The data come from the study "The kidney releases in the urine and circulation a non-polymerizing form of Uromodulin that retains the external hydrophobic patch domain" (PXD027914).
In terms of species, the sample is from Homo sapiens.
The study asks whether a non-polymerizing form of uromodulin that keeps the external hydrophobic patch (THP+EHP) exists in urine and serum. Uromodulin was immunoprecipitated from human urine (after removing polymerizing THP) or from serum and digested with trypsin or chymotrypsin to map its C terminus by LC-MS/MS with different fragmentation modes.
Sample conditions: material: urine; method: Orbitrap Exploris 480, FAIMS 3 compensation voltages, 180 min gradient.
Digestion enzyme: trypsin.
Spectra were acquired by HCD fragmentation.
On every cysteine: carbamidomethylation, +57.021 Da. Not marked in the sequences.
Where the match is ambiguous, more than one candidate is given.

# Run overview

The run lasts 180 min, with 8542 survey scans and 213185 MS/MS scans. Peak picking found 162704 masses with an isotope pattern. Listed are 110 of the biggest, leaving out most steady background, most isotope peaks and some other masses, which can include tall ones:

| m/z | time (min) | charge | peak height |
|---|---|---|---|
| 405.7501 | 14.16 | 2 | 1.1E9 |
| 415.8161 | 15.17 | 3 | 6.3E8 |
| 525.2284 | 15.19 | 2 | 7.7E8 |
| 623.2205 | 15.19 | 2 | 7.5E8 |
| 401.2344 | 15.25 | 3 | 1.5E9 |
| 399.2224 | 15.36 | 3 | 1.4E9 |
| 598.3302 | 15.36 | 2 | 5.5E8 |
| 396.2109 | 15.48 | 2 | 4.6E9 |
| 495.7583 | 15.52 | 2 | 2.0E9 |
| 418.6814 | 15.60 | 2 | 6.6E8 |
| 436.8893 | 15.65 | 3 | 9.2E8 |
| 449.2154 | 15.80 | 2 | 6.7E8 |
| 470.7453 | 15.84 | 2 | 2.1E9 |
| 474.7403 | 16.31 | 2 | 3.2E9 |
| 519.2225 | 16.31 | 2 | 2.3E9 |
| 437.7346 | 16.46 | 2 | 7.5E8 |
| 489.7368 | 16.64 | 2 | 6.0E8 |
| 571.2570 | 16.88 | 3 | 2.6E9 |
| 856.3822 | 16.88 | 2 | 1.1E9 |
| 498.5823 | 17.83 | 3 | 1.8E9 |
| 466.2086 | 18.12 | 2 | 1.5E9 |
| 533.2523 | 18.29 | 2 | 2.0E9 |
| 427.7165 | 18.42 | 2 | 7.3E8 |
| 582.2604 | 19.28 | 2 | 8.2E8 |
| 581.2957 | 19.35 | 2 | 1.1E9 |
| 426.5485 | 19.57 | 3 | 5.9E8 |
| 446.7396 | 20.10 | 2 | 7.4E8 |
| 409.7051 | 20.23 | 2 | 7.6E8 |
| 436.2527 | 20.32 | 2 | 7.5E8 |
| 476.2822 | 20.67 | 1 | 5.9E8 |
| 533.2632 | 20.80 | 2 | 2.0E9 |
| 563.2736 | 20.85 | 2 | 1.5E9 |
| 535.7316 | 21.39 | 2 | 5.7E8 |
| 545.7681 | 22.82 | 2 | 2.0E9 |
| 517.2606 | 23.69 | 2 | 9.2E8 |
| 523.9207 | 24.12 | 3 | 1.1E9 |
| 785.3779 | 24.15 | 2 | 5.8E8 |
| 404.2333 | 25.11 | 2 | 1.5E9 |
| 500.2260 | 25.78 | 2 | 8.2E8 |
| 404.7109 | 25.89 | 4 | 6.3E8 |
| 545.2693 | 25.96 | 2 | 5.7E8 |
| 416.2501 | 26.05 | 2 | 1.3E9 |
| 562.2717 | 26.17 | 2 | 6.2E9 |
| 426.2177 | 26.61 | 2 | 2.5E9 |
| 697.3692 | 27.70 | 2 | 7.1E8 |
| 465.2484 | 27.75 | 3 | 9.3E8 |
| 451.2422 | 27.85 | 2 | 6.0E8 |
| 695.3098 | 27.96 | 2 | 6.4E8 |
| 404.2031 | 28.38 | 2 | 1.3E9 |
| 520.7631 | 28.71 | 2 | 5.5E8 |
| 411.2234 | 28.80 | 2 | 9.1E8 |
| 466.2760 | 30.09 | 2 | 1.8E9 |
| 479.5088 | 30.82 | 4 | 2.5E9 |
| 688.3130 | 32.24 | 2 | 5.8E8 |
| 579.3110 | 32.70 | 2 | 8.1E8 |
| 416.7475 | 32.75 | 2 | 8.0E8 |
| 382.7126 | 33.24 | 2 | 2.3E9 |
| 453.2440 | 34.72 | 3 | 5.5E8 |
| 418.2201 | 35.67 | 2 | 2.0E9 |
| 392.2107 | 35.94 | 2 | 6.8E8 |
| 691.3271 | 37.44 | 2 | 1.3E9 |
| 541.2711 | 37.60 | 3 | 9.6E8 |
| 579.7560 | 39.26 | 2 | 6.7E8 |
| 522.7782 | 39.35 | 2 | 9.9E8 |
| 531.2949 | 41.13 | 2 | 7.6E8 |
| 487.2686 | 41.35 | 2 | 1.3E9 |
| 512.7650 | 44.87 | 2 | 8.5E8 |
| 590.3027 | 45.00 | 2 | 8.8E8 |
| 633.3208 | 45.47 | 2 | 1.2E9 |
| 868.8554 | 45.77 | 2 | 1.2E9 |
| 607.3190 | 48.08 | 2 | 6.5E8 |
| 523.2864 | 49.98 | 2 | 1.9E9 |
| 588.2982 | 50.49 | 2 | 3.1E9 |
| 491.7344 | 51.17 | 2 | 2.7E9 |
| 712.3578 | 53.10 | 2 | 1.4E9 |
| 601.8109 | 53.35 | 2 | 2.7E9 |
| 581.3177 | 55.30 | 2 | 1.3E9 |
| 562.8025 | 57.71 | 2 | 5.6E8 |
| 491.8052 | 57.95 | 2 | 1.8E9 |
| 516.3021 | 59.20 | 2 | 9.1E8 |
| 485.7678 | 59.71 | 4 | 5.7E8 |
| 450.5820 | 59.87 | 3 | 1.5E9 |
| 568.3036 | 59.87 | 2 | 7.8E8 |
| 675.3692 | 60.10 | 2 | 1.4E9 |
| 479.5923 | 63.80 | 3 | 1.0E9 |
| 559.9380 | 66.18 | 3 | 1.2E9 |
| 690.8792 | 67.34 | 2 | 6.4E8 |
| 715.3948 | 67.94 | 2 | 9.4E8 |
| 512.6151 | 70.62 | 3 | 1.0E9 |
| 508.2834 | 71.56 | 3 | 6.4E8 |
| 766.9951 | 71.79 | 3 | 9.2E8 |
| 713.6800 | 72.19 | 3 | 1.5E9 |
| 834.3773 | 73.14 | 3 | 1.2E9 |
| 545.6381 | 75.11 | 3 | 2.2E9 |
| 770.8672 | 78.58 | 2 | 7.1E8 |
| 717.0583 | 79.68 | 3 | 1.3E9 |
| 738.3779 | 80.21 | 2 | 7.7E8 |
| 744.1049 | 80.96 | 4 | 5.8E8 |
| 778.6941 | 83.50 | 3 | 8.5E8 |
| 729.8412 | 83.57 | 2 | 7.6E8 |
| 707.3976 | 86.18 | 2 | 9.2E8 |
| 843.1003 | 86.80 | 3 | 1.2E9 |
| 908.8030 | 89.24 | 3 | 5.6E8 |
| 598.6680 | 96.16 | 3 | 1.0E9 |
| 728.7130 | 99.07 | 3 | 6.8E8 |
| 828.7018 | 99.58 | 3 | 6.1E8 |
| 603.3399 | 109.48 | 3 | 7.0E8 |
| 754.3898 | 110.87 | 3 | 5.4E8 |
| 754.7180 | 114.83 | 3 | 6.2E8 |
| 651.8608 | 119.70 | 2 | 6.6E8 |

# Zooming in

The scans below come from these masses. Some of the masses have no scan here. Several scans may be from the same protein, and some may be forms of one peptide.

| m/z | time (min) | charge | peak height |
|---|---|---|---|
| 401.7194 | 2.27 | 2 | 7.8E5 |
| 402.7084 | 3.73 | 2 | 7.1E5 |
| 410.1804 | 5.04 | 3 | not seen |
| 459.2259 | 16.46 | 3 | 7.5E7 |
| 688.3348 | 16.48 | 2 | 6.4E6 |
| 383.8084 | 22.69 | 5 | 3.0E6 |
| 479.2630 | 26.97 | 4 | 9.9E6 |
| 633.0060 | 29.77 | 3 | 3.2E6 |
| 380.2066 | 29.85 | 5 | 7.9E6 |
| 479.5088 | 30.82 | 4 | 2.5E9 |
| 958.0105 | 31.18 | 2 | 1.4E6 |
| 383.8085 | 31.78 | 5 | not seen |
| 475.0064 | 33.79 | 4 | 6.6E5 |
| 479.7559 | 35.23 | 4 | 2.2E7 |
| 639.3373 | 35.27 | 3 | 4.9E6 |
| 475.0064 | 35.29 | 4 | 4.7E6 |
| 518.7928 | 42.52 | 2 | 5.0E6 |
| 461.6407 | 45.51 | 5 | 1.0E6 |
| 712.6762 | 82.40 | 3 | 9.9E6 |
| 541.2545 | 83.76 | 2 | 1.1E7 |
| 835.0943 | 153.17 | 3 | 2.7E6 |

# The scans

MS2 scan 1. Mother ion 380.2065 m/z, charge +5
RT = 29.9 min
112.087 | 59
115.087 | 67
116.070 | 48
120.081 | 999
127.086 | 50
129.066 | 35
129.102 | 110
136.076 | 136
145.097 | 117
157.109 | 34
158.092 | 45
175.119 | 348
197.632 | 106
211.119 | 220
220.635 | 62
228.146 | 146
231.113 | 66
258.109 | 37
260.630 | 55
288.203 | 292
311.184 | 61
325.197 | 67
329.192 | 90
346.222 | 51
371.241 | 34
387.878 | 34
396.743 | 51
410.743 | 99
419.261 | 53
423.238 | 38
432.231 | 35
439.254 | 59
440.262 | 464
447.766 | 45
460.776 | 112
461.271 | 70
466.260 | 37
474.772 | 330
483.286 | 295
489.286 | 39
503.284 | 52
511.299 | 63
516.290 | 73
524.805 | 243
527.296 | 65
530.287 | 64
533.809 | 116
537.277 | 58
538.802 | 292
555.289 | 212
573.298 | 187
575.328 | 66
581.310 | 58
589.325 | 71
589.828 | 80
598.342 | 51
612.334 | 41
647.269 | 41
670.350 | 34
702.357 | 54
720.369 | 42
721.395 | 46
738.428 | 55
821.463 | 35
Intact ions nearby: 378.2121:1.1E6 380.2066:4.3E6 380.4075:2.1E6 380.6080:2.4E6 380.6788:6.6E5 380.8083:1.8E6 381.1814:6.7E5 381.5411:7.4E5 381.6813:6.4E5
Fragment annotation:
120.08 → imm(F)
175.12 → y(1)
288.20 → y(2)
555.29 → y(5)-H2O
573.30 → y(5)
145.10 → a(2)
329.19 → b(3)
589.83 → b(10) 2+ M+1
516.29 → b(9)-H2O 2+
589.33 → b(10) 2+
461.27 → b(8) 2+
325.20 → internal-ARP
527.30 → internal-LREQ
311.18 → b(3)-H2O
112.09 → imm(R-NH3)
537.28 → b(14) 3+
702.36 → y(6)-H2O
396.74 → b(7) 2+
721.40 → internal-PPLREQ
158.09 → y(1)-NH3
720.37 → y(6)
371.24 → y(3)-H2O
157.11 → y(1)-H2O
Shortlist: {"TARPPLREQQFN[Ammonia-loss]STIR": "tentative"}

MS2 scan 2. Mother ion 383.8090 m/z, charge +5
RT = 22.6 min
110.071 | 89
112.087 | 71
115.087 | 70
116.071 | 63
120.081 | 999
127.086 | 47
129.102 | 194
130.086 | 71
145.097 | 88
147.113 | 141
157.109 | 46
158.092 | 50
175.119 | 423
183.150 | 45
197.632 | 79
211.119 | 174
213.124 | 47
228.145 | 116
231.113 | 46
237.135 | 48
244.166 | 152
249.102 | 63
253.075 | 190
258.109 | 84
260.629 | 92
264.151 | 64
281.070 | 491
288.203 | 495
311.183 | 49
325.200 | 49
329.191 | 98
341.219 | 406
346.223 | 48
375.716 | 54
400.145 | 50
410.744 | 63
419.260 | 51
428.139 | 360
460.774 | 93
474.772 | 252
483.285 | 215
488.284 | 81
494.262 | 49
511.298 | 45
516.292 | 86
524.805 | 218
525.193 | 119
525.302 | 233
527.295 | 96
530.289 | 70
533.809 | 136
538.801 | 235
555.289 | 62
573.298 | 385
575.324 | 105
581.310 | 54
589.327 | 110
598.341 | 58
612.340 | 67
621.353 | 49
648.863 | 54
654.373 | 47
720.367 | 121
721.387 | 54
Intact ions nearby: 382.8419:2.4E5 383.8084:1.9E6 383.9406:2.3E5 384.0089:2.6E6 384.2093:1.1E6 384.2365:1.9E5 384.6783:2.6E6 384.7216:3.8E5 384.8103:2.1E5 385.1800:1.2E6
Fragment annotation:
120.08 → imm(F)
288.20 → y(2)
175.12 → y(1)
573.30 → y(5)-H2O
525.30 → b(9) 2+
720.37 → b(12) 2+
589.33 → b(10) 2+
329.19 → b(3)
527.30 → internal-LREQ
145.10 → a(2)
516.29 → b(9)-H2O 2+
112.09 → imm(R-NH3)
158.09 → y(1)-NH3
311.18 → b(3)-H2O
325.20 → internal-ARP
157.11 → y(1)-H2O
Shortlist: {"TARPPLREQQFN[Deamidated]STIR": "tentative"}

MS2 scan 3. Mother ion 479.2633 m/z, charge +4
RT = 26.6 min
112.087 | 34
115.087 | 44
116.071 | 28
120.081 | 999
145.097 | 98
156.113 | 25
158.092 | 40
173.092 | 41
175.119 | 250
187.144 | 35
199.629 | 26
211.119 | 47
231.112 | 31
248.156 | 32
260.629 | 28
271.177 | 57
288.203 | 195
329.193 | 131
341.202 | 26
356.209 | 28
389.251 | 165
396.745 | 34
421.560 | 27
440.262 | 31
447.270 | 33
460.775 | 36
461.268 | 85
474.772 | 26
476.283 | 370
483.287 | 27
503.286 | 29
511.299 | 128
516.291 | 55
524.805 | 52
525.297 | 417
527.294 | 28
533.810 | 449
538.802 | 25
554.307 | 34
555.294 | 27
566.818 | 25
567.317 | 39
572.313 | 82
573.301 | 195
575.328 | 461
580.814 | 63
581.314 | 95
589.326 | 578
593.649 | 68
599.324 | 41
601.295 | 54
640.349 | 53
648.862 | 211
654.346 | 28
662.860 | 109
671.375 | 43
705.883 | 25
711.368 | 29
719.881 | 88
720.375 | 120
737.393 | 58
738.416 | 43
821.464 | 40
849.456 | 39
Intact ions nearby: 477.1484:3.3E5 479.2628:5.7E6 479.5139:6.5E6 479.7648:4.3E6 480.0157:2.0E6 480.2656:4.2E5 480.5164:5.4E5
Fragment annotation:
120.08 → imm(F)
589.33 → b(10) 2+
525.30 → b(9) 2+
476.28 → y(4)
175.12 → y(1)
288.20 → y(2)
573.30 → y(5)-NH3
389.25 → y(3)
329.19 → b(3)
662.86 → b(11) 2+
145.10 → a(2)
581.31 → y(14) 3+
719.88 → b(12) 2+
461.27 → b(8) 2+
572.31 → y(5)-H2O
580.81 → b(10)-NH3 2+
737.39 → y(6)
271.18 → y(2)-NH3
516.29 → b(9)-H2O 2+
173.09 → b(2)
158.09 → y(1)-NH3
396.75 → b(7) 2+
112.09 → imm(R-NH3)
711.37 → b(12)-NH3 2+
654.35 → b(11)-NH3 2+
527.29 → internal-LREQ
Shortlist: {"TARPPLREQQFNSTIR": "firm"}

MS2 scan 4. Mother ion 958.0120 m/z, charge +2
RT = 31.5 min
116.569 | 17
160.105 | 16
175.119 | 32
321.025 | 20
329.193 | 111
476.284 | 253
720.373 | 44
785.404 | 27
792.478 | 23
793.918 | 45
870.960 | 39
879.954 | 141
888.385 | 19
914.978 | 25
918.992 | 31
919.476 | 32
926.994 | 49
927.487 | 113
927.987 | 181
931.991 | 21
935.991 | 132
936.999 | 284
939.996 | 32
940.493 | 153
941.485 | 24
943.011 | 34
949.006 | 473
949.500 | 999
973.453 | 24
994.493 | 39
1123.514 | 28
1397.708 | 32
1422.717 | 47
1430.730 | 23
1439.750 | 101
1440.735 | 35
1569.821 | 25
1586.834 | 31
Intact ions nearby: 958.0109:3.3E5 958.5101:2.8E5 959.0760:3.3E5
Relative to scan 3, this peptide measures about 0.99 Da heavier. Recurring here: scan 3's b(3), y(1) and y(4). Shifted by that mass, divided by the ion's charge: that scan's b(12) 2+ to 720.37.
Fragment annotation:
949.50 → precursor-NH3 2+
949.01 → precursor-H2O 2+
476.28 → y(4)
329.19 → b(3)
1439.75 → b(12)
1422.72 → b(12)-NH3
793.92 → y(13) 2+
720.37 → b(12) 2+
870.96 → b(15) 2+
994.49 → y(8)
175.12 → y(1)
1586.83 → y(13)
785.40 → y(13)-NH3 2+
1569.82 → y(13)-NH3
792.48 → b(7)
Shortlist: {"TARPPLREQQFN[Deamidated]STIR": "fair"}

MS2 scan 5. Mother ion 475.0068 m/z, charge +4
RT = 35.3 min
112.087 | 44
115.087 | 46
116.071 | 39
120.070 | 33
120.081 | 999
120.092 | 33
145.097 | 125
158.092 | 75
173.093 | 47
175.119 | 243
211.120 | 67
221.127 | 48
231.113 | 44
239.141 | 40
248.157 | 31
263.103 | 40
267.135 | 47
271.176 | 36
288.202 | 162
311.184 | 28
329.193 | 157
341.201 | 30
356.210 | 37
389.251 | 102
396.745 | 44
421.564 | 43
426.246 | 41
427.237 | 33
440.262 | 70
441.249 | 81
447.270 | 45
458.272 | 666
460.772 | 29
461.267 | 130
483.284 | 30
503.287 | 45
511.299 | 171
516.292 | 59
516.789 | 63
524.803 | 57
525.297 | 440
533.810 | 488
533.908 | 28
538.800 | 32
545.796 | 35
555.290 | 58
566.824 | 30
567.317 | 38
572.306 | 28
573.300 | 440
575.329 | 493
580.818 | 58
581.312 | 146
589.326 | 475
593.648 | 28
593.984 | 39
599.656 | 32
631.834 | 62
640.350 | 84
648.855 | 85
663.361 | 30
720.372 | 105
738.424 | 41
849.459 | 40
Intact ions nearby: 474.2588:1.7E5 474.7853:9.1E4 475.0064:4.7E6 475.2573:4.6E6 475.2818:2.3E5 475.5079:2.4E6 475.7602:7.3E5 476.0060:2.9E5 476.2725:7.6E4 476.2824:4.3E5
Compared with scan 3, the neutral mass is about 17.03 Da lighter. Shared peaks include that scan's b(3), b(7) 2+, b(8) 2+, b(9) 2+, b(10) 2+, y(1), y(2) and y(3). Moved by the same mass: scan 3's y(6) to 720.37.
Fragment annotation:
120.08 → imm(F)
458.27 → y(4)-H2O
589.33 → b(10) 2+
573.30 → y(5)
525.30 → b(9) 2+
175.12 → y(1)
288.20 → y(2)
329.19 → b(3)
461.27 → b(8) 2+
145.10 → a(2)
720.37 → y(6)
389.25 → y(3)
158.09 → y(1)-NH3
516.79 → b(9)-H2O 2+ M+1
516.29 → b(9)-H2O 2+
580.82 → b(10)-NH3 2+
555.29 → y(5)-H2O
173.09 → b(2)
112.09 → imm(R-NH3)
396.75 → b(7) 2+
426.25 → b(4)
271.18 → y(2)-NH3
311.18 → b(3)-H2O
Shortlist: {"TARPPLREQQFN[Ammonia-loss]STIR": "fair"}

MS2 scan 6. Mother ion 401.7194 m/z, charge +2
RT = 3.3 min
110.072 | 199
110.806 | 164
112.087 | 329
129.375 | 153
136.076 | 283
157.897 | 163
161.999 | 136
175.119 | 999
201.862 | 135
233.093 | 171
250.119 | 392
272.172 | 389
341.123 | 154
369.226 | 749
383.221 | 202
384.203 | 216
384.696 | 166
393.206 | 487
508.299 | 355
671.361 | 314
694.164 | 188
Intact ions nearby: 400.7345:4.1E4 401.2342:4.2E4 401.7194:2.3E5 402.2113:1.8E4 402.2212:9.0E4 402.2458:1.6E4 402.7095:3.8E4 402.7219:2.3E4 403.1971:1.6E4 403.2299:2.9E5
Fragment annotation: none made
Shortlist: none found

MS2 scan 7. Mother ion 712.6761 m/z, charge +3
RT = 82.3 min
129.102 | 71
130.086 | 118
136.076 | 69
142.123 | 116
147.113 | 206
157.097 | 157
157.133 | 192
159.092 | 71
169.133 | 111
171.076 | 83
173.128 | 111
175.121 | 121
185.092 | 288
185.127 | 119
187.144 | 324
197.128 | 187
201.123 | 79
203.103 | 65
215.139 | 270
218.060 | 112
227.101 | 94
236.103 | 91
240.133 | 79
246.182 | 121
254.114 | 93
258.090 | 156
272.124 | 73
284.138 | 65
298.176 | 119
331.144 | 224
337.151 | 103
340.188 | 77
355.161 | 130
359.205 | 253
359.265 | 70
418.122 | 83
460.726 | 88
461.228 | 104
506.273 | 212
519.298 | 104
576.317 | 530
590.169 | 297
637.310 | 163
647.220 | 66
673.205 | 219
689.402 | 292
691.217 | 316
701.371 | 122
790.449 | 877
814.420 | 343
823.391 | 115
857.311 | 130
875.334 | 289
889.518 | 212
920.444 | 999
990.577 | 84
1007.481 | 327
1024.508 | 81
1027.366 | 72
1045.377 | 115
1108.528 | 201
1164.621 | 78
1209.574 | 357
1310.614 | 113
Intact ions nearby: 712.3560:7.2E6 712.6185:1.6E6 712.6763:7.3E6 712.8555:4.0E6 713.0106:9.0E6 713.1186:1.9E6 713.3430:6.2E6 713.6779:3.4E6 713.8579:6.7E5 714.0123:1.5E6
Fragment annotation:
790.45 → y(7)
576.32 → y(5)
691.22 → internal-PCCGDT
590.17 → internal-PCCGD
689.40 → y(6)
875.33 → b(8)
331.14 → internal-LGC
889.52 → y(8)
147.11 → y(1)
157.13 → a(2)
246.18 → y(2)
185.13 → b(2)
130.09 → y(1)-NH3
519.30 → y(4)
254.11 → internal-PSS-H2O
418.12 → internal-PCC
1164.62 → y(11)
272.12 → internal-PSS
129.10 → y(1)-H2O
359.27 → y(3)
Shortlist: {"LAPCCGDTPSSTVTLGCLVK": "firm"}

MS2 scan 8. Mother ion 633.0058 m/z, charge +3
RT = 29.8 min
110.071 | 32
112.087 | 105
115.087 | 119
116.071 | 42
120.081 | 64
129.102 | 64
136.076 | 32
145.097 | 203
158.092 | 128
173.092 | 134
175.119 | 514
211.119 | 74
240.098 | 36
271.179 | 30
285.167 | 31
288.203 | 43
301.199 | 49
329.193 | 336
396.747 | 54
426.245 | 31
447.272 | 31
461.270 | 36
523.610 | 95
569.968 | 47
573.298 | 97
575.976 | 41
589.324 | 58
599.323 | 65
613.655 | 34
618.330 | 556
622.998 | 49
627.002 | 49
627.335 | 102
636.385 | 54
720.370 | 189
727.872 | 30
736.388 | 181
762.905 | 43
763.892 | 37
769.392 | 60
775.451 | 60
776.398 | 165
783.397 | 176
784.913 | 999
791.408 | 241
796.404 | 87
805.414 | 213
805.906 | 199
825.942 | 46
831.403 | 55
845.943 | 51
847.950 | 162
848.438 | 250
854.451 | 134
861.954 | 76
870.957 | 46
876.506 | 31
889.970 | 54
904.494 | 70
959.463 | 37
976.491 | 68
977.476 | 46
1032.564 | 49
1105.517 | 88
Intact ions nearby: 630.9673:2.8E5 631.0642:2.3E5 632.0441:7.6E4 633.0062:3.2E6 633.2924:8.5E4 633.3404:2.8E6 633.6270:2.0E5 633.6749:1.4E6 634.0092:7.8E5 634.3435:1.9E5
Against scan 3, the neutral mass is about 17.03 Da lighter. The peaks in common include scan 3's b(2), b(3), b(7) 2+, b(8) 2+, b(10) 2+, y(1) and y(2). Moved by the same mass: that scan's y(6) to 720.37.
Fragment annotation:
784.91 → y(13) 2+
175.12 → y(1)
329.19 → b(3)
848.44 → y(7)
805.41 → b(14) 2+
145.10 → a(2)
720.37 → y(6)
736.39 → y(12) 2+
776.40 → y(13)-NH3 2+
173.09 → b(2)
854.45 → y(14)-NH3 2+
158.09 → y(1)-NH3
112.09 → imm(R-NH3)
627.34 → precursor-NH3 3+
573.30 → y(5)
523.61 → y(13) 3+
1105.52 → y(9)
796.40 → b(14)-H2O 2+
861.95 → b(15) 2+
904.49 → b(8)-NH3
976.49 → y(8)
599.32 → y(15) 3+
120.08 → imm(F)
775.45 → b(7)-NH3
589.32 → b(10) 2+
831.40 → y(7)-NH3
889.97 → y(15)-NH3 2+
396.75 → b(7) 2+
636.39 → b(6)
301.20 → a(3)
627.00 → precursor-H2O 3+
1032.56 → b(9)-NH3
288.20 → y(2)
959.46 → y(8)-NH3
461.27 → b(8) 2+
426.25 → b(4)
271.18 → y(2)-NH3
727.87 → y(12)-NH3 2+
Shortlist: {"TARPPLREQQFN[Ammonia-loss]STIR": "fair"}

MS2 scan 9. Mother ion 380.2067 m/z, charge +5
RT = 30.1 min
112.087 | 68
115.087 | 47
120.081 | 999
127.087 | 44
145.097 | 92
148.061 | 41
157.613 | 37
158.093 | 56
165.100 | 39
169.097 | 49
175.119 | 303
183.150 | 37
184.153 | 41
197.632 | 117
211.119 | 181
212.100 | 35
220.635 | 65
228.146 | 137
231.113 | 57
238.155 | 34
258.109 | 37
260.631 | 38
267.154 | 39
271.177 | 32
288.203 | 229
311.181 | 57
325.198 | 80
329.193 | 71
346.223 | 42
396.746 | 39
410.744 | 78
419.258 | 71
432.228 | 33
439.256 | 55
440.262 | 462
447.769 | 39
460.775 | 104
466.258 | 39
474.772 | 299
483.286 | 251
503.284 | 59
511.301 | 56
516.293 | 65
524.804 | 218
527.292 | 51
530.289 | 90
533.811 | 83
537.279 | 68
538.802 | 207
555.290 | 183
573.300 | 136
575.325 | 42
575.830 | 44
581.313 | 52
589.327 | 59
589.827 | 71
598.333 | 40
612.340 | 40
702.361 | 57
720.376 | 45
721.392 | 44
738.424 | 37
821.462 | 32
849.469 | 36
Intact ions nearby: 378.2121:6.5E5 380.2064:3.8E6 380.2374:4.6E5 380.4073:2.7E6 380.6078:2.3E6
Fragment annotation:
120.08 → imm(F)
175.12 → y(1)
288.20 → y(2)
555.29 → y(5)-H2O
573.30 → y(5)
145.10 → a(2)
325.20 → internal-ARP
329.19 → b(3)
589.83 → b(10) 2+ M+1
112.09 → imm(R-NH3)
537.28 → b(14) 3+
516.29 → b(9)-H2O 2+
589.33 → b(10) 2+
311.18 → b(3)-H2O
702.36 → y(6)-H2O
158.09 → y(1)-NH3
527.29 → internal-LREQ
720.38 → y(6)
165.10 → b(3) 2+
396.75 → b(7) 2+
271.18 → y(2)-NH3
Shortlist: {"TARPPLREQQFN[Ammonia-loss]STIR": "speculative"}

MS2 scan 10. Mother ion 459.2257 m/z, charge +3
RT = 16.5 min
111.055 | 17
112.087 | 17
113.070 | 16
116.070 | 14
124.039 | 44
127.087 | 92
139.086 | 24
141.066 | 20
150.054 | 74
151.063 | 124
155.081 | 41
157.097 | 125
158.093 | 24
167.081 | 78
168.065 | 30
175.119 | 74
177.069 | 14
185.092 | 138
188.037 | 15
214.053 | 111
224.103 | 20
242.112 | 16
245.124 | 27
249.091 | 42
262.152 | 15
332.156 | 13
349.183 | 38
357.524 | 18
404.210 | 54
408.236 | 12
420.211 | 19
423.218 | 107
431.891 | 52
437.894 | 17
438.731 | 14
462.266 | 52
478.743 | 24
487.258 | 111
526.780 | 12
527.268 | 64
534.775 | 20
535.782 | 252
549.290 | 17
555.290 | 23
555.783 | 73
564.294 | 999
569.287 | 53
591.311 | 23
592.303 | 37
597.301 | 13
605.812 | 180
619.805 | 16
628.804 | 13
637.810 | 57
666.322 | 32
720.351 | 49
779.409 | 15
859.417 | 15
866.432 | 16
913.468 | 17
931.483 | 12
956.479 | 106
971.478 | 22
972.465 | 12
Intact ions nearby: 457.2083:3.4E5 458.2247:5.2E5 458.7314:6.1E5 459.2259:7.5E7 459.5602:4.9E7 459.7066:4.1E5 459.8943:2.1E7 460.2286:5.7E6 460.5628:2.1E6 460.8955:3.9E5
Fragment annotation:
564.29 → y(10) 2+
535.78 → y(9) 2+
605.81 → y(11)-CH4SO 2+
185.09 → b(2)-CH4SO
487.26 → y(8) 2+
956.48 → y(8)-NH3
127.09 → internal-GP-CO
175.12 → y(1)
555.78 → y(10)-NH3 2+
527.27 → y(9)-NH3 2+
637.81 → y(11) 2+
462.27 → y(4)
720.35 → y(6)
249.09 → b(2)
155.08 → internal-GP
349.18 → y(3)
245.12 → y(2)-NH3
158.09 → y(1)-NH3
478.74 → y(8)-NH3 2+
591.31 → y(5)
555.29 → y(10)-H2O 2+
357.52 → y(9) 3+
437.89 → precursor-CH4SO 3+
112.09 → imm(R-NH3)
242.11 → b(3)-CH4SO
262.15 → y(2)
859.42 → y(7)-NH3
438.73 → y(7) 2+
332.16 → y(3)-NH3
628.80 → y(11)-H2O 2+
526.78 → y(9)-H2O 2+
408.24 → internal-GPPR
Shortlist: {"TM[Oxidation]GPPREELSSR": "firm"}

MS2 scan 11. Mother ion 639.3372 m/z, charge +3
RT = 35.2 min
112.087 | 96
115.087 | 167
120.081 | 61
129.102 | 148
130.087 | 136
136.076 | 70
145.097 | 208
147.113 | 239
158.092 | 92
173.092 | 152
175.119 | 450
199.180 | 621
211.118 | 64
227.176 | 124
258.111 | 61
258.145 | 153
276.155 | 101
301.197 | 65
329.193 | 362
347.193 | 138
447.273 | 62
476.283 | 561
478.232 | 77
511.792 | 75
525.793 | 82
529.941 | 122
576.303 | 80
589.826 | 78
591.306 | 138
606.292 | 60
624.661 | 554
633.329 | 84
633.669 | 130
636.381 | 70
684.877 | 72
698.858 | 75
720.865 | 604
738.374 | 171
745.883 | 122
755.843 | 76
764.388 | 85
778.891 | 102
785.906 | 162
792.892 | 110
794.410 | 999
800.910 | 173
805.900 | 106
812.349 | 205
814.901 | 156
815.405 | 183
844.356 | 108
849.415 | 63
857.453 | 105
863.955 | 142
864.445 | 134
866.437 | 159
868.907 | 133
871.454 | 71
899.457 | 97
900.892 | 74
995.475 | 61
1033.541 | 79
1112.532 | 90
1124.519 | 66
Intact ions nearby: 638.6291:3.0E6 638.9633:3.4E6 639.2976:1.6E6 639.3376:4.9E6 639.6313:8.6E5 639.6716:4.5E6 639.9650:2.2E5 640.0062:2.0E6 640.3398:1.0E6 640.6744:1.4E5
Compared with scan 3, this peptide measures about 1.97 Da heavier. Recurring here: that scan's b(2), b(3), y(1) and y(4). Moved by the same mass, divided by the ion's charge: scan 3's b(12) 2+ to 720.87.
Fragment annotation:
794.41 → y(13) 2+
720.87 → b(12) 2+
476.28 → y(4)
175.12 → y(1)
329.19 → b(3)
145.10 → a(2)
815.41 → b(14) 2+ M+1
738.37 → y(6)
785.91 → y(13)-NH3 2+
866.44 → y(7)
814.90 → b(14) 2+
173.09 → b(2)
863.96 → y(14)-NH3 2+
591.31 → y(5)
633.67 → precursor-NH3 3+
745.88 → y(12) 2+
529.94 → y(13) 3+
805.90 → b(14)-H2O 2+
899.46 → y(15)-NH3 2+
112.09 → imm(R-NH3)
158.09 → y(1)-NH3
764.39 → b(13) 2+
633.33 → precursor-H2O 3+
525.79 → b(9) 2+
1033.54 → b(9)-NH3
589.83 → b(10) 2+
871.45 → b(15) 2+
636.38 → b(6)
1124.52 → y(9)
301.20 → a(3)
849.42 → y(7)-NH3
995.48 → y(8)
120.08 → imm(F)
Shortlist: {"TARPPLREQ[Deamidated]QFN[Deamidated]STIR": "firm"}

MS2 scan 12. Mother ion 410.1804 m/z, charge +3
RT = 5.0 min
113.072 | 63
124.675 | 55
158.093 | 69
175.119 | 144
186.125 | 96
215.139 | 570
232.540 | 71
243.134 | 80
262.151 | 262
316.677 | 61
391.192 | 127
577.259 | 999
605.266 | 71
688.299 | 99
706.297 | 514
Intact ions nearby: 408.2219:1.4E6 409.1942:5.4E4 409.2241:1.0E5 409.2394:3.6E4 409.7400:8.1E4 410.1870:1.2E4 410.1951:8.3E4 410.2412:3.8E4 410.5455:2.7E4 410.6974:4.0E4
Fragment annotation:
577.26 → y(5)
262.15 → y(2)
175.12 → y(1)
391.19 → y(3)
688.30 → y(6)-NH3
158.09 → y(1)-NH3
Shortlist: {"MQTYQDAESR": "good"}

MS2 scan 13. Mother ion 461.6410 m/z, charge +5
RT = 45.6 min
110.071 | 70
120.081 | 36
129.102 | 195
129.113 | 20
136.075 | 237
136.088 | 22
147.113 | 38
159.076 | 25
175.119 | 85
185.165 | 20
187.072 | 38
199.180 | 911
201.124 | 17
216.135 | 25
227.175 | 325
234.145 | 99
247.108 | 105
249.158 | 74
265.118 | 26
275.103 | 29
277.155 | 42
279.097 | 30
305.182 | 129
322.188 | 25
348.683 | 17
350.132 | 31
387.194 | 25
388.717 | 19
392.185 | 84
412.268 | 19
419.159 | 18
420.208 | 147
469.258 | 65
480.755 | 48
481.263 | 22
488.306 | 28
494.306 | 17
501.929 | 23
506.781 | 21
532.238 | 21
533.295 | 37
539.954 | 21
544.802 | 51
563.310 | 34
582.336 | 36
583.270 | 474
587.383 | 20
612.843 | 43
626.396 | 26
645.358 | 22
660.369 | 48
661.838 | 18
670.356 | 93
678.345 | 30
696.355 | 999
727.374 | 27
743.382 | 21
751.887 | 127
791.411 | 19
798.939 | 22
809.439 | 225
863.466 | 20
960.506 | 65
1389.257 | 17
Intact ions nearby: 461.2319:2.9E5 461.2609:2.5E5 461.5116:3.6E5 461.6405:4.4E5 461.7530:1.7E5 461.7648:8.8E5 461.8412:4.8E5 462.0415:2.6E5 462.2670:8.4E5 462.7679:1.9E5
Fragment annotation:
136.08 → imm(Y)
175.12 → y(1)
110.07 → imm(H)
960.51 → y(8)
469.26 → y(3)
544.80 → y(9) 2+
480.76 → y(8) 2+
120.08 → imm(F)
582.34 → y(4)
350.13 → b(3)
275.10 → b(2)-H2O
265.12 → a(2)
322.19 → y(2)
798.94 → y(15) 2+
129.11 → imm(R)
863.47 → y(7)
388.72 → y(6) 2+
Shortlist: {"EYGETKGPGPTVKPSGHLFFR": "firm"}

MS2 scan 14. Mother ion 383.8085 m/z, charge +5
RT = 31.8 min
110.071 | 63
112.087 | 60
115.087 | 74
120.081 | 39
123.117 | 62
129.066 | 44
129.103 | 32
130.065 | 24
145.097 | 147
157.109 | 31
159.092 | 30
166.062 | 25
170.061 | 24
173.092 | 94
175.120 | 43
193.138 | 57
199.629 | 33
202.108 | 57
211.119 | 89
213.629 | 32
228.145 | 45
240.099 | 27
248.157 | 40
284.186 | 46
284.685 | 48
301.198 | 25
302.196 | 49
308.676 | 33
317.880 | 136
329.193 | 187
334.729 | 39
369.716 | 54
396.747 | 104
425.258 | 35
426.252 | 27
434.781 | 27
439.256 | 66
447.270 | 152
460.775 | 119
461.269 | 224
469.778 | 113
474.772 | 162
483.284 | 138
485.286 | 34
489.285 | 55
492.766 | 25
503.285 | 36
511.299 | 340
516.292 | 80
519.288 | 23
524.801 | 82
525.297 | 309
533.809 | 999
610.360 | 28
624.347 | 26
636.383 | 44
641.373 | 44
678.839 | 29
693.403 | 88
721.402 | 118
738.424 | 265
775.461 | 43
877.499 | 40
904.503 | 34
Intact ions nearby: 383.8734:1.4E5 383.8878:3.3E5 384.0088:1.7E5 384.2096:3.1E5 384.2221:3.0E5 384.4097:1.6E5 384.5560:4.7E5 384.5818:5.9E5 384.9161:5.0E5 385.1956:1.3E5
Compared with scan 11, this peptide measures about 0.98 Da lighter. Recurring here: scan 11's b(2), b(3), b(6) and y(1). Moved by the same mass, divided by the ion's charge: scan 11's b(9) 2+ to 525.30.
Fragment annotation:
525.30 → b(9) 2+
461.27 → b(8) 2+
329.19 → b(3)
145.10 → a(2)
721.40 → internal-PPLREQ
396.75 → b(7) 2+
173.09 → b(2)
516.29 → b(9)-H2O 2+
112.09 → imm(R-NH3)
636.38 → b(6)
775.46 → b(7)-NH3
175.12 → y(1)
120.08 → imm(F)
904.50 → b(8)-NH3
213.63 → b(4) 2+
157.11 → y(1)-H2O
426.25 → b(4)
624.35 → internal-PLREQ
301.20 → a(3)
Shortlist: {"TARPPLREQQFN[Deamidated]STIR": "tentative", "TARPPLREQQ[Deamidated]FNSTIR": "speculative"}

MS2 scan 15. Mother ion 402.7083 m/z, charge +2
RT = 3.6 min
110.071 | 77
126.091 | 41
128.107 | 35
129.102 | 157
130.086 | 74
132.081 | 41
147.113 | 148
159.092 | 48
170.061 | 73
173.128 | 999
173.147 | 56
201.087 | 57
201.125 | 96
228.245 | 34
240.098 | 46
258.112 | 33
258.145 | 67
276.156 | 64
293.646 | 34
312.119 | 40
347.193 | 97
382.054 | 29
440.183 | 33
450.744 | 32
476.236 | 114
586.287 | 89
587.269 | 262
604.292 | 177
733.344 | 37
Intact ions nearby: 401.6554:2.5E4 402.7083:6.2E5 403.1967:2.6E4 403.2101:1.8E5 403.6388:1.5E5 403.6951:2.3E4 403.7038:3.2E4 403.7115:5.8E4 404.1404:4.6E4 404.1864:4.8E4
Fragment annotation:
173.13 → a(2)
587.27 → y(5)-NH3
604.29 → y(5)
129.10 → y(1)-H2O
147.11 → y(1)
476.24 → y(4)
347.19 → y(3)
201.13 → b(2)
586.29 → y(5)-H2O
130.09 → y(1)-NH3
258.15 → y(2)-H2O
276.16 → y(2)
201.09 → internal-EA
293.65 → y(5)-H2O 2+
Shortlist: {"SLQEAEK": "good", "LSQEAEK": "speculative"}

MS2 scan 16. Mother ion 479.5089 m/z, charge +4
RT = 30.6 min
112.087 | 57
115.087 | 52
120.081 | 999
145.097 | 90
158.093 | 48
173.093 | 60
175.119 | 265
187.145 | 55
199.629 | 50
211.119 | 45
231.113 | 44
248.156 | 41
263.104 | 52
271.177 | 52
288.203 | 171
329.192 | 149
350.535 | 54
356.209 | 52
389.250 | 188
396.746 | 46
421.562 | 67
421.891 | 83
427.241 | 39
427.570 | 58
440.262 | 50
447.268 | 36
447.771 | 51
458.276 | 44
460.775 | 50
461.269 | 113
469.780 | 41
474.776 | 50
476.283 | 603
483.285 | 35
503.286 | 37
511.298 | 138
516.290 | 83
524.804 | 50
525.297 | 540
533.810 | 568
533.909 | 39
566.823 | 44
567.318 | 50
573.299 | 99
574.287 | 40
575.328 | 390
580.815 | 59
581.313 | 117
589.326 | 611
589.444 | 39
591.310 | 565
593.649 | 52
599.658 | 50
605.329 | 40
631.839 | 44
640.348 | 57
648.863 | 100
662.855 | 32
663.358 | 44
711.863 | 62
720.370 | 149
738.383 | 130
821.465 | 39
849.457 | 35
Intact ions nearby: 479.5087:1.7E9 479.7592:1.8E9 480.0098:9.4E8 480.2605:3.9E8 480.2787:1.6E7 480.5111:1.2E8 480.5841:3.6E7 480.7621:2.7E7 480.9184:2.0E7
Relative to scan 11, the neutral mass is about 0.98 Da lighter. The peaks in common include scan 11's b(2), b(3), y(1), y(4), y(5) and y(6). Moved by the same mass, divided by the ion's charge: that scan's b(9) 2+ to 525.30, b(10) 2+ to 589.33, b(12) 2+ to 720.37.
Fragment annotation:
120.08 → imm(F)
589.33 → b(10) 2+
476.28 → y(4)
591.31 → y(5)
525.30 → b(9) 2+
175.12 → y(1)
389.25 → y(3)
288.20 → y(2)
720.37 → b(12) 2+
329.19 → b(3)
738.38 → y(6)
461.27 → b(8) 2+
573.30 → y(5)-H2O
145.10 → a(2)
516.29 → b(9)-H2O 2+
711.86 → b(12)-NH3 2+
173.09 → b(2)
580.82 → b(10)-NH3 2+
112.09 → imm(R-NH3)
350.54 → b(9) 3+
263.10 → internal-FN[Deamidated]
271.18 → y(2)-NH3
158.09 → y(1)-NH3
396.75 → b(7) 2+
458.28 → y(4)-H2O
663.36 → b(11) 2+ M+1
605.33 → y(15) 3+
574.29 → y(5)-NH3
662.86 → b(11) 2+
Shortlist: {"TARPPLREQQFN[Deamidated]STIR": "firm"}

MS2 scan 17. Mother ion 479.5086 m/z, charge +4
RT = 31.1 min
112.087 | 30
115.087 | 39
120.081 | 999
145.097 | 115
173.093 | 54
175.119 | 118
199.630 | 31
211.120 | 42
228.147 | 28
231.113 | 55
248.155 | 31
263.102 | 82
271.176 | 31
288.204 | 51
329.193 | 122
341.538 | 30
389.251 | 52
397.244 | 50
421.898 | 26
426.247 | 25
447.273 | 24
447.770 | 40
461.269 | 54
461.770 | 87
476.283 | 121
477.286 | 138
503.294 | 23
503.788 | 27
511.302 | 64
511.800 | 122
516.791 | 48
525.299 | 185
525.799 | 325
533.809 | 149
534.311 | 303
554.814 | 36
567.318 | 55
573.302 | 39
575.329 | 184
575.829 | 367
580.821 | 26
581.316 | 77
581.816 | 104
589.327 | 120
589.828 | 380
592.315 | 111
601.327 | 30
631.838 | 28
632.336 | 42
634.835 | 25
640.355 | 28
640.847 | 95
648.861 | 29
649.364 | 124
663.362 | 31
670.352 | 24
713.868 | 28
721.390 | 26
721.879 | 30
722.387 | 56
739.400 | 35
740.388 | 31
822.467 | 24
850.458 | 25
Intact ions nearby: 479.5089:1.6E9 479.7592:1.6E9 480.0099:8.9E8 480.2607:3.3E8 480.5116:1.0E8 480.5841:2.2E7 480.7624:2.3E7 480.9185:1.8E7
The same precursor as scan 16 and at about the same time. Shared peaks include that scan's b(3), b(8) 2+, b(9) 2+, b(10) 2+, y(1), y(2), y(3) and y(4).
Fragment annotation:
120.08 → imm(F)
525.30 → b(9) 2+
329.19 → b(3)
476.28 → y(4)
589.33 → b(10) 2+
175.12 → y(1)
145.10 → a(2)
461.27 → b(8) 2+
173.09 → b(2)
389.25 → y(3)
288.20 → y(2)
516.79 → b(9)-NH3 2+
573.30 → y(5)-H2O
271.18 → y(2)-NH3
112.09 → imm(R-NH3)
580.82 → b(10)-NH3 2+
426.25 → b(4)
Shortlist: {"TARPPLREQQFN[Deamidated]STIR": "fair", "TARPPLREQQ[Deamidated]FNSTIR": "speculative", "TARPPLREQ[Deamidated]QFNSTIR": "speculative"}

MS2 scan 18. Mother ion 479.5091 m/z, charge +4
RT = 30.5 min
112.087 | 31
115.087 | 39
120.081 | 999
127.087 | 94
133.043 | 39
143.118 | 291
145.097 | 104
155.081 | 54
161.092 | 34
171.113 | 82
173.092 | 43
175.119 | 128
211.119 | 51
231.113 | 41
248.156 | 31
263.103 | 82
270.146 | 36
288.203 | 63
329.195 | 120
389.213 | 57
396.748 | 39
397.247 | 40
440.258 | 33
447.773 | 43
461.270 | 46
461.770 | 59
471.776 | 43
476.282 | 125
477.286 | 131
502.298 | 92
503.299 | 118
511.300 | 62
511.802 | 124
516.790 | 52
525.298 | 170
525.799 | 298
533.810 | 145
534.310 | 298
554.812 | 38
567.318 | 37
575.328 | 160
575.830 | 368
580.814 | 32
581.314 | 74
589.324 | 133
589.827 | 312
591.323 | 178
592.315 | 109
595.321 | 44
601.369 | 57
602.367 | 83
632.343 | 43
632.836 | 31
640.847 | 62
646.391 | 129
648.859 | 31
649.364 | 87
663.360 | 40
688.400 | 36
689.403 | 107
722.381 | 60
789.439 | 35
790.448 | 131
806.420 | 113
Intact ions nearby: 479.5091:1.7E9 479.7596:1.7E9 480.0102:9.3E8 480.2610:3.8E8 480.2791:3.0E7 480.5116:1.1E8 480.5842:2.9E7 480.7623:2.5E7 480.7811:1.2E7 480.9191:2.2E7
Same precursor as scan 16 and at about the same time. The peaks in common include that scan's b(3), b(7) 2+, b(8) 2+, b(9) 2+, b(10) 2+, y(1), y(2) and y(4).
Fragment annotation:
120.08 → imm(F)
525.30 → b(9) 2+
589.32 → b(10) 2+
175.12 → y(1)
476.28 → y(4)
329.20 → b(3)
145.10 → a(2)
288.20 → y(2)
155.08 → b(2)-H2O
516.79 → b(9)-NH3 2+
461.27 → b(8) 2+
173.09 → b(2)
397.25 → b(7) 2+ M+1
396.75 → b(7) 2+
580.81 → b(10)-NH3 2+
112.09 → imm(R-NH3)
Shortlist: {"TARPPLREQQFN[Deamidated]STIR": "fair", "TARPPLREQQ[Deamidated]FNSTIR": "speculative"}

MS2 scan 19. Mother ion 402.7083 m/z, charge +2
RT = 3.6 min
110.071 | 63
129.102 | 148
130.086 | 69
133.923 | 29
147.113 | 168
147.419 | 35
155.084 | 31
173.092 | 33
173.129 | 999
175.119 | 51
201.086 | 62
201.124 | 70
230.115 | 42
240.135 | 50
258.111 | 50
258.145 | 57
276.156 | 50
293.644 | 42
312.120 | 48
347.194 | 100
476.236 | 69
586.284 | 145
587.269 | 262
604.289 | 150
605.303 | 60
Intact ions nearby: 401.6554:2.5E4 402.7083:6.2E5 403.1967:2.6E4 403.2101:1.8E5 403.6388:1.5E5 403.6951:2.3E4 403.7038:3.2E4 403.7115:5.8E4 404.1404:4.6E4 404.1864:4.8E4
Same precursor as scan 15 and at about the same time. Shared peaks include scan 15's b(2), y(1), y(2), y(3), y(4) and y(5).
Fragment annotation:
173.13 → a(2)
587.27 → y(5)-NH3
147.11 → y(1)
604.29 → y(5)
129.10 → y(1)-H2O
586.28 → y(5)-H2O
347.19 → y(3)
201.12 → b(2)
130.09 → y(1)-NH3
476.24 → y(4)
201.09 → internal-EA
258.15 → y(2)-H2O
276.16 → y(2)
258.11 → internal-QE
293.64 → y(5)-H2O 2+
230.12 → internal-QE-CO
173.09 → internal-EA-CO
Shortlist: {"SLQEAEK": "good", "LSQEAEK": "speculative"}

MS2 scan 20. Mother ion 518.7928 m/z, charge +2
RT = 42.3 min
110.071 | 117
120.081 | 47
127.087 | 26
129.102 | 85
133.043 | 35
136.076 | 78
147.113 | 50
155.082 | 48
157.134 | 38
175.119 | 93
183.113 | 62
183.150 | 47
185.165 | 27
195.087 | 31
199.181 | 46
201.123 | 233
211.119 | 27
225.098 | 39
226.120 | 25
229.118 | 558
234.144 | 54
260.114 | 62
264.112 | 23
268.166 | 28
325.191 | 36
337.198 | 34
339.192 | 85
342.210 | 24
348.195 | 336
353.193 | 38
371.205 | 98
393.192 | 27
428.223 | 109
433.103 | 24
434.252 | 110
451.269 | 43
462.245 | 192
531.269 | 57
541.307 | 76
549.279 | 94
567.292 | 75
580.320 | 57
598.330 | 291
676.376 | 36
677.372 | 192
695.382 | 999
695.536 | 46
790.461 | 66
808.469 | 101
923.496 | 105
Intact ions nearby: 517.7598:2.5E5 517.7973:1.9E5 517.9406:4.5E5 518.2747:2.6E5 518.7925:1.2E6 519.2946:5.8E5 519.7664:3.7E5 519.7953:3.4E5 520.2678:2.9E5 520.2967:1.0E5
Fragment annotation:
695.38 → y(6)
229.12 → b(2)
348.20 → y(6) 2+
201.12 → a(2)
677.37 → y(6)-H2O
462.25 → internal-GFRT
808.47 → y(7)
339.19 → y(6)-H2O 2+
129.10 → y(1)-H2O
790.46 → y(7)-H2O
234.14 → y(2)
147.11 → y(1)
120.08 → imm(F)
Shortlist: {"DLLGFRTSK": "tentative"}

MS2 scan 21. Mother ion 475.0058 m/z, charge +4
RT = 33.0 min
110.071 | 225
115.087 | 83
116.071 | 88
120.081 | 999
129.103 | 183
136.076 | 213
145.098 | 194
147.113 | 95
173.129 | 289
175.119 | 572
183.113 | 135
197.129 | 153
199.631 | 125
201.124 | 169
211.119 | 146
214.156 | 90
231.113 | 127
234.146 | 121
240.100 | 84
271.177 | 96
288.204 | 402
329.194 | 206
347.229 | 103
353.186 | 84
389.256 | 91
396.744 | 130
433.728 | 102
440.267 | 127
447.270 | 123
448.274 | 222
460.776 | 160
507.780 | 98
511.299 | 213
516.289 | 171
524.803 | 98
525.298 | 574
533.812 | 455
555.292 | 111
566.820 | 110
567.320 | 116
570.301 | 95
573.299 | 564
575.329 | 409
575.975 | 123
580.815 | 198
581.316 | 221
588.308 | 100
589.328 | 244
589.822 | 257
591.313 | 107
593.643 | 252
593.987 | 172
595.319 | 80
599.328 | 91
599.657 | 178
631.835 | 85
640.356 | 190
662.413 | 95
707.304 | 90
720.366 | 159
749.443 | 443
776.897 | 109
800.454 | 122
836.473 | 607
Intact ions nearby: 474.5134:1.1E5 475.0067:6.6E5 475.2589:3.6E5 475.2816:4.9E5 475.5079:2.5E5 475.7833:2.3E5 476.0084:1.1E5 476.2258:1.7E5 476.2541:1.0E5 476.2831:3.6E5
Relative to scan 3, this peptide measures about 17.03 Da lighter. Shared peaks include scan 3's b(3), b(7) 2+, b(9) 2+, b(10) 2+, y(1), y(2) and y(3). Moved by the same mass: that scan's y(6) to 720.37.
Fragment annotation:
120.08 → imm(F)
525.30 → b(9) 2+
175.12 → y(1)
573.30 → y(5)
288.20 → y(2)
589.33 → b(10) 2+
581.32 → b(10)-NH3 2+ M+1
329.19 → b(3)
580.82 → b(10)-NH3 2+
145.10 → a(2)
599.66 → y(15) 3+ M+1
516.29 → b(9)-H2O 2+
720.37 → y(6)
396.74 → b(7) 2+
555.29 → y(5)-H2O
271.18 → y(2)-NH3
599.33 → y(15) 3+
389.26 → y(3)
Shortlist: {"TARPPLREQQFN[Ammonia-loss]STIR": "fair"}

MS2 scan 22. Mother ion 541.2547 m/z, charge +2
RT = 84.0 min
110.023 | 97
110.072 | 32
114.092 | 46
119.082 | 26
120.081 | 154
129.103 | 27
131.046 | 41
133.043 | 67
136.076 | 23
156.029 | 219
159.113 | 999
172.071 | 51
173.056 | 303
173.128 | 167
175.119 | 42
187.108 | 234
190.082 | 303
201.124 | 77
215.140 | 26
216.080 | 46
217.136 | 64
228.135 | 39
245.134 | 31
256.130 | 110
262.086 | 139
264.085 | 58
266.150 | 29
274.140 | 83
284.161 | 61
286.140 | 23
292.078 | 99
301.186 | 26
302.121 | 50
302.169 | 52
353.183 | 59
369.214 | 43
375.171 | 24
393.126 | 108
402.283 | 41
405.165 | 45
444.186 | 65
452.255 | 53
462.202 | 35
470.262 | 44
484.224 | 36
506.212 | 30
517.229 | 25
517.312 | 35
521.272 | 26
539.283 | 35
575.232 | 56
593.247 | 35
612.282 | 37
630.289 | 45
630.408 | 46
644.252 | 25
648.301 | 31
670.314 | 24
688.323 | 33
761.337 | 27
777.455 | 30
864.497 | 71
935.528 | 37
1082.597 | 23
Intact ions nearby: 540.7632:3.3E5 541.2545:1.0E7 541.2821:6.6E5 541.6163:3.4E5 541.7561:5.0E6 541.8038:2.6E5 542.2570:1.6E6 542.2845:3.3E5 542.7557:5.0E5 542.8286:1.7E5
Fragment annotation:
159.11 → a(2)
173.06 → y(2)-NH3
190.08 → y(2)
187.11 → b(2)
173.13 → internal-SL-CO
262.09 → internal-TC
256.13 → b(3)-H2O
393.13 → internal-TCM
292.08 → internal-CM
274.14 → b(3)
201.12 → internal-SL
133.04 → imm(C(cam))
217.14 → internal-MI-CO
284.16 → internal-SLT-H2O
264.09 → internal-CM-CO
302.17 → internal-SLT
172.07 → y(2)-H2O
405.17 → internal-CMI
630.29 → b(6)-H2O
470.26 → b(5)-H2O
369.21 → b(4)-H2O
228.14 → internal-IN
462.20 → internal-SLTC
648.30 → b(6)
245.13 → internal-MI
506.21 → internal-LTCM
761.34 → b(7)-H2O
215.14 → internal-LT
375.17 → internal-LTC
286.14 → y(3)-NH3
Shortlist: {"SVSLTCMING": "fair"}

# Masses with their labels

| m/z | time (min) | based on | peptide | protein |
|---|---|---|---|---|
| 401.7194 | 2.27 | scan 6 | unassigned | - |
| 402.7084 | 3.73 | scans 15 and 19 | SLQEAEK | BROX |
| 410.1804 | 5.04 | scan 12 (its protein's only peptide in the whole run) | MQTYQDAESR | NT5DC2 (rests on one peptide) |
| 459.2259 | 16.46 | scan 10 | TM[Oxidation]GPPREELSSR | - |
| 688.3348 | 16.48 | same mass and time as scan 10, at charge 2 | TM[Oxidation]GPPREELSSR | - |
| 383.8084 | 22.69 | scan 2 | TARPPLREQQFN[Deamidated]STIR (only a guess) | - |
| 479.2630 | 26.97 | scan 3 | TARPPLREQQFNSTIR | - |
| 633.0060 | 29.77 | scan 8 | TARPPLREQQFN[Ammonia-loss]STIR (uncertain) | - |
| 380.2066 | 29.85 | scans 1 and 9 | TARPPLREQQFN[Ammonia-loss]STIR (only a guess) | - |
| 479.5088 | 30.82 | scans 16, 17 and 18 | TARPPLREQQFN[Deamidated]STIR | - |
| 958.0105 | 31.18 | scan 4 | TARPPLREQQFN[Deamidated]STIR (uncertain) | - |
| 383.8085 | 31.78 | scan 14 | TARPPLREQQFN[Deamidated]STIR (uncertain) | - |
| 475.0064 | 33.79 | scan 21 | TARPPLREQQFN[Ammonia-loss]STIR (uncertain) | - |
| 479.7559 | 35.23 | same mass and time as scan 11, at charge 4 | TARPPLREQ[Deamidated]QFN[Deamidated]STIR | - |
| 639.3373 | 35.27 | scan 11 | TARPPLREQ[Deamidated]QFN[Deamidated]STIR | - |
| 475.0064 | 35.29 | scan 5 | TARPPLREQQFN[Ammonia-loss]STIR (uncertain) | - |
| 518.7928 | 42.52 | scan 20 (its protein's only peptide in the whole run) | DLLGFRTSK (uncertain) | TRPC1, if the peptide is right (rests on one peptide) |
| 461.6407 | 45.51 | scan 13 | EYGETKGPGPTVKPSGHLFFR | BROX |
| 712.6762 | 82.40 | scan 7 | LAPCCGDTPSSTVTLGCLVK | - |
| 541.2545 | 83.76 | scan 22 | SVSLTCMING (uncertain) | - |
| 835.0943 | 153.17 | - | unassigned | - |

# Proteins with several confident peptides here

- Scans 13, 15 and 19: 2 peptides of BRO1 domain-containing protein BROX (BROX, Q5VW32). These scans cover residues 273-279 and 290-310 of its 411 residues.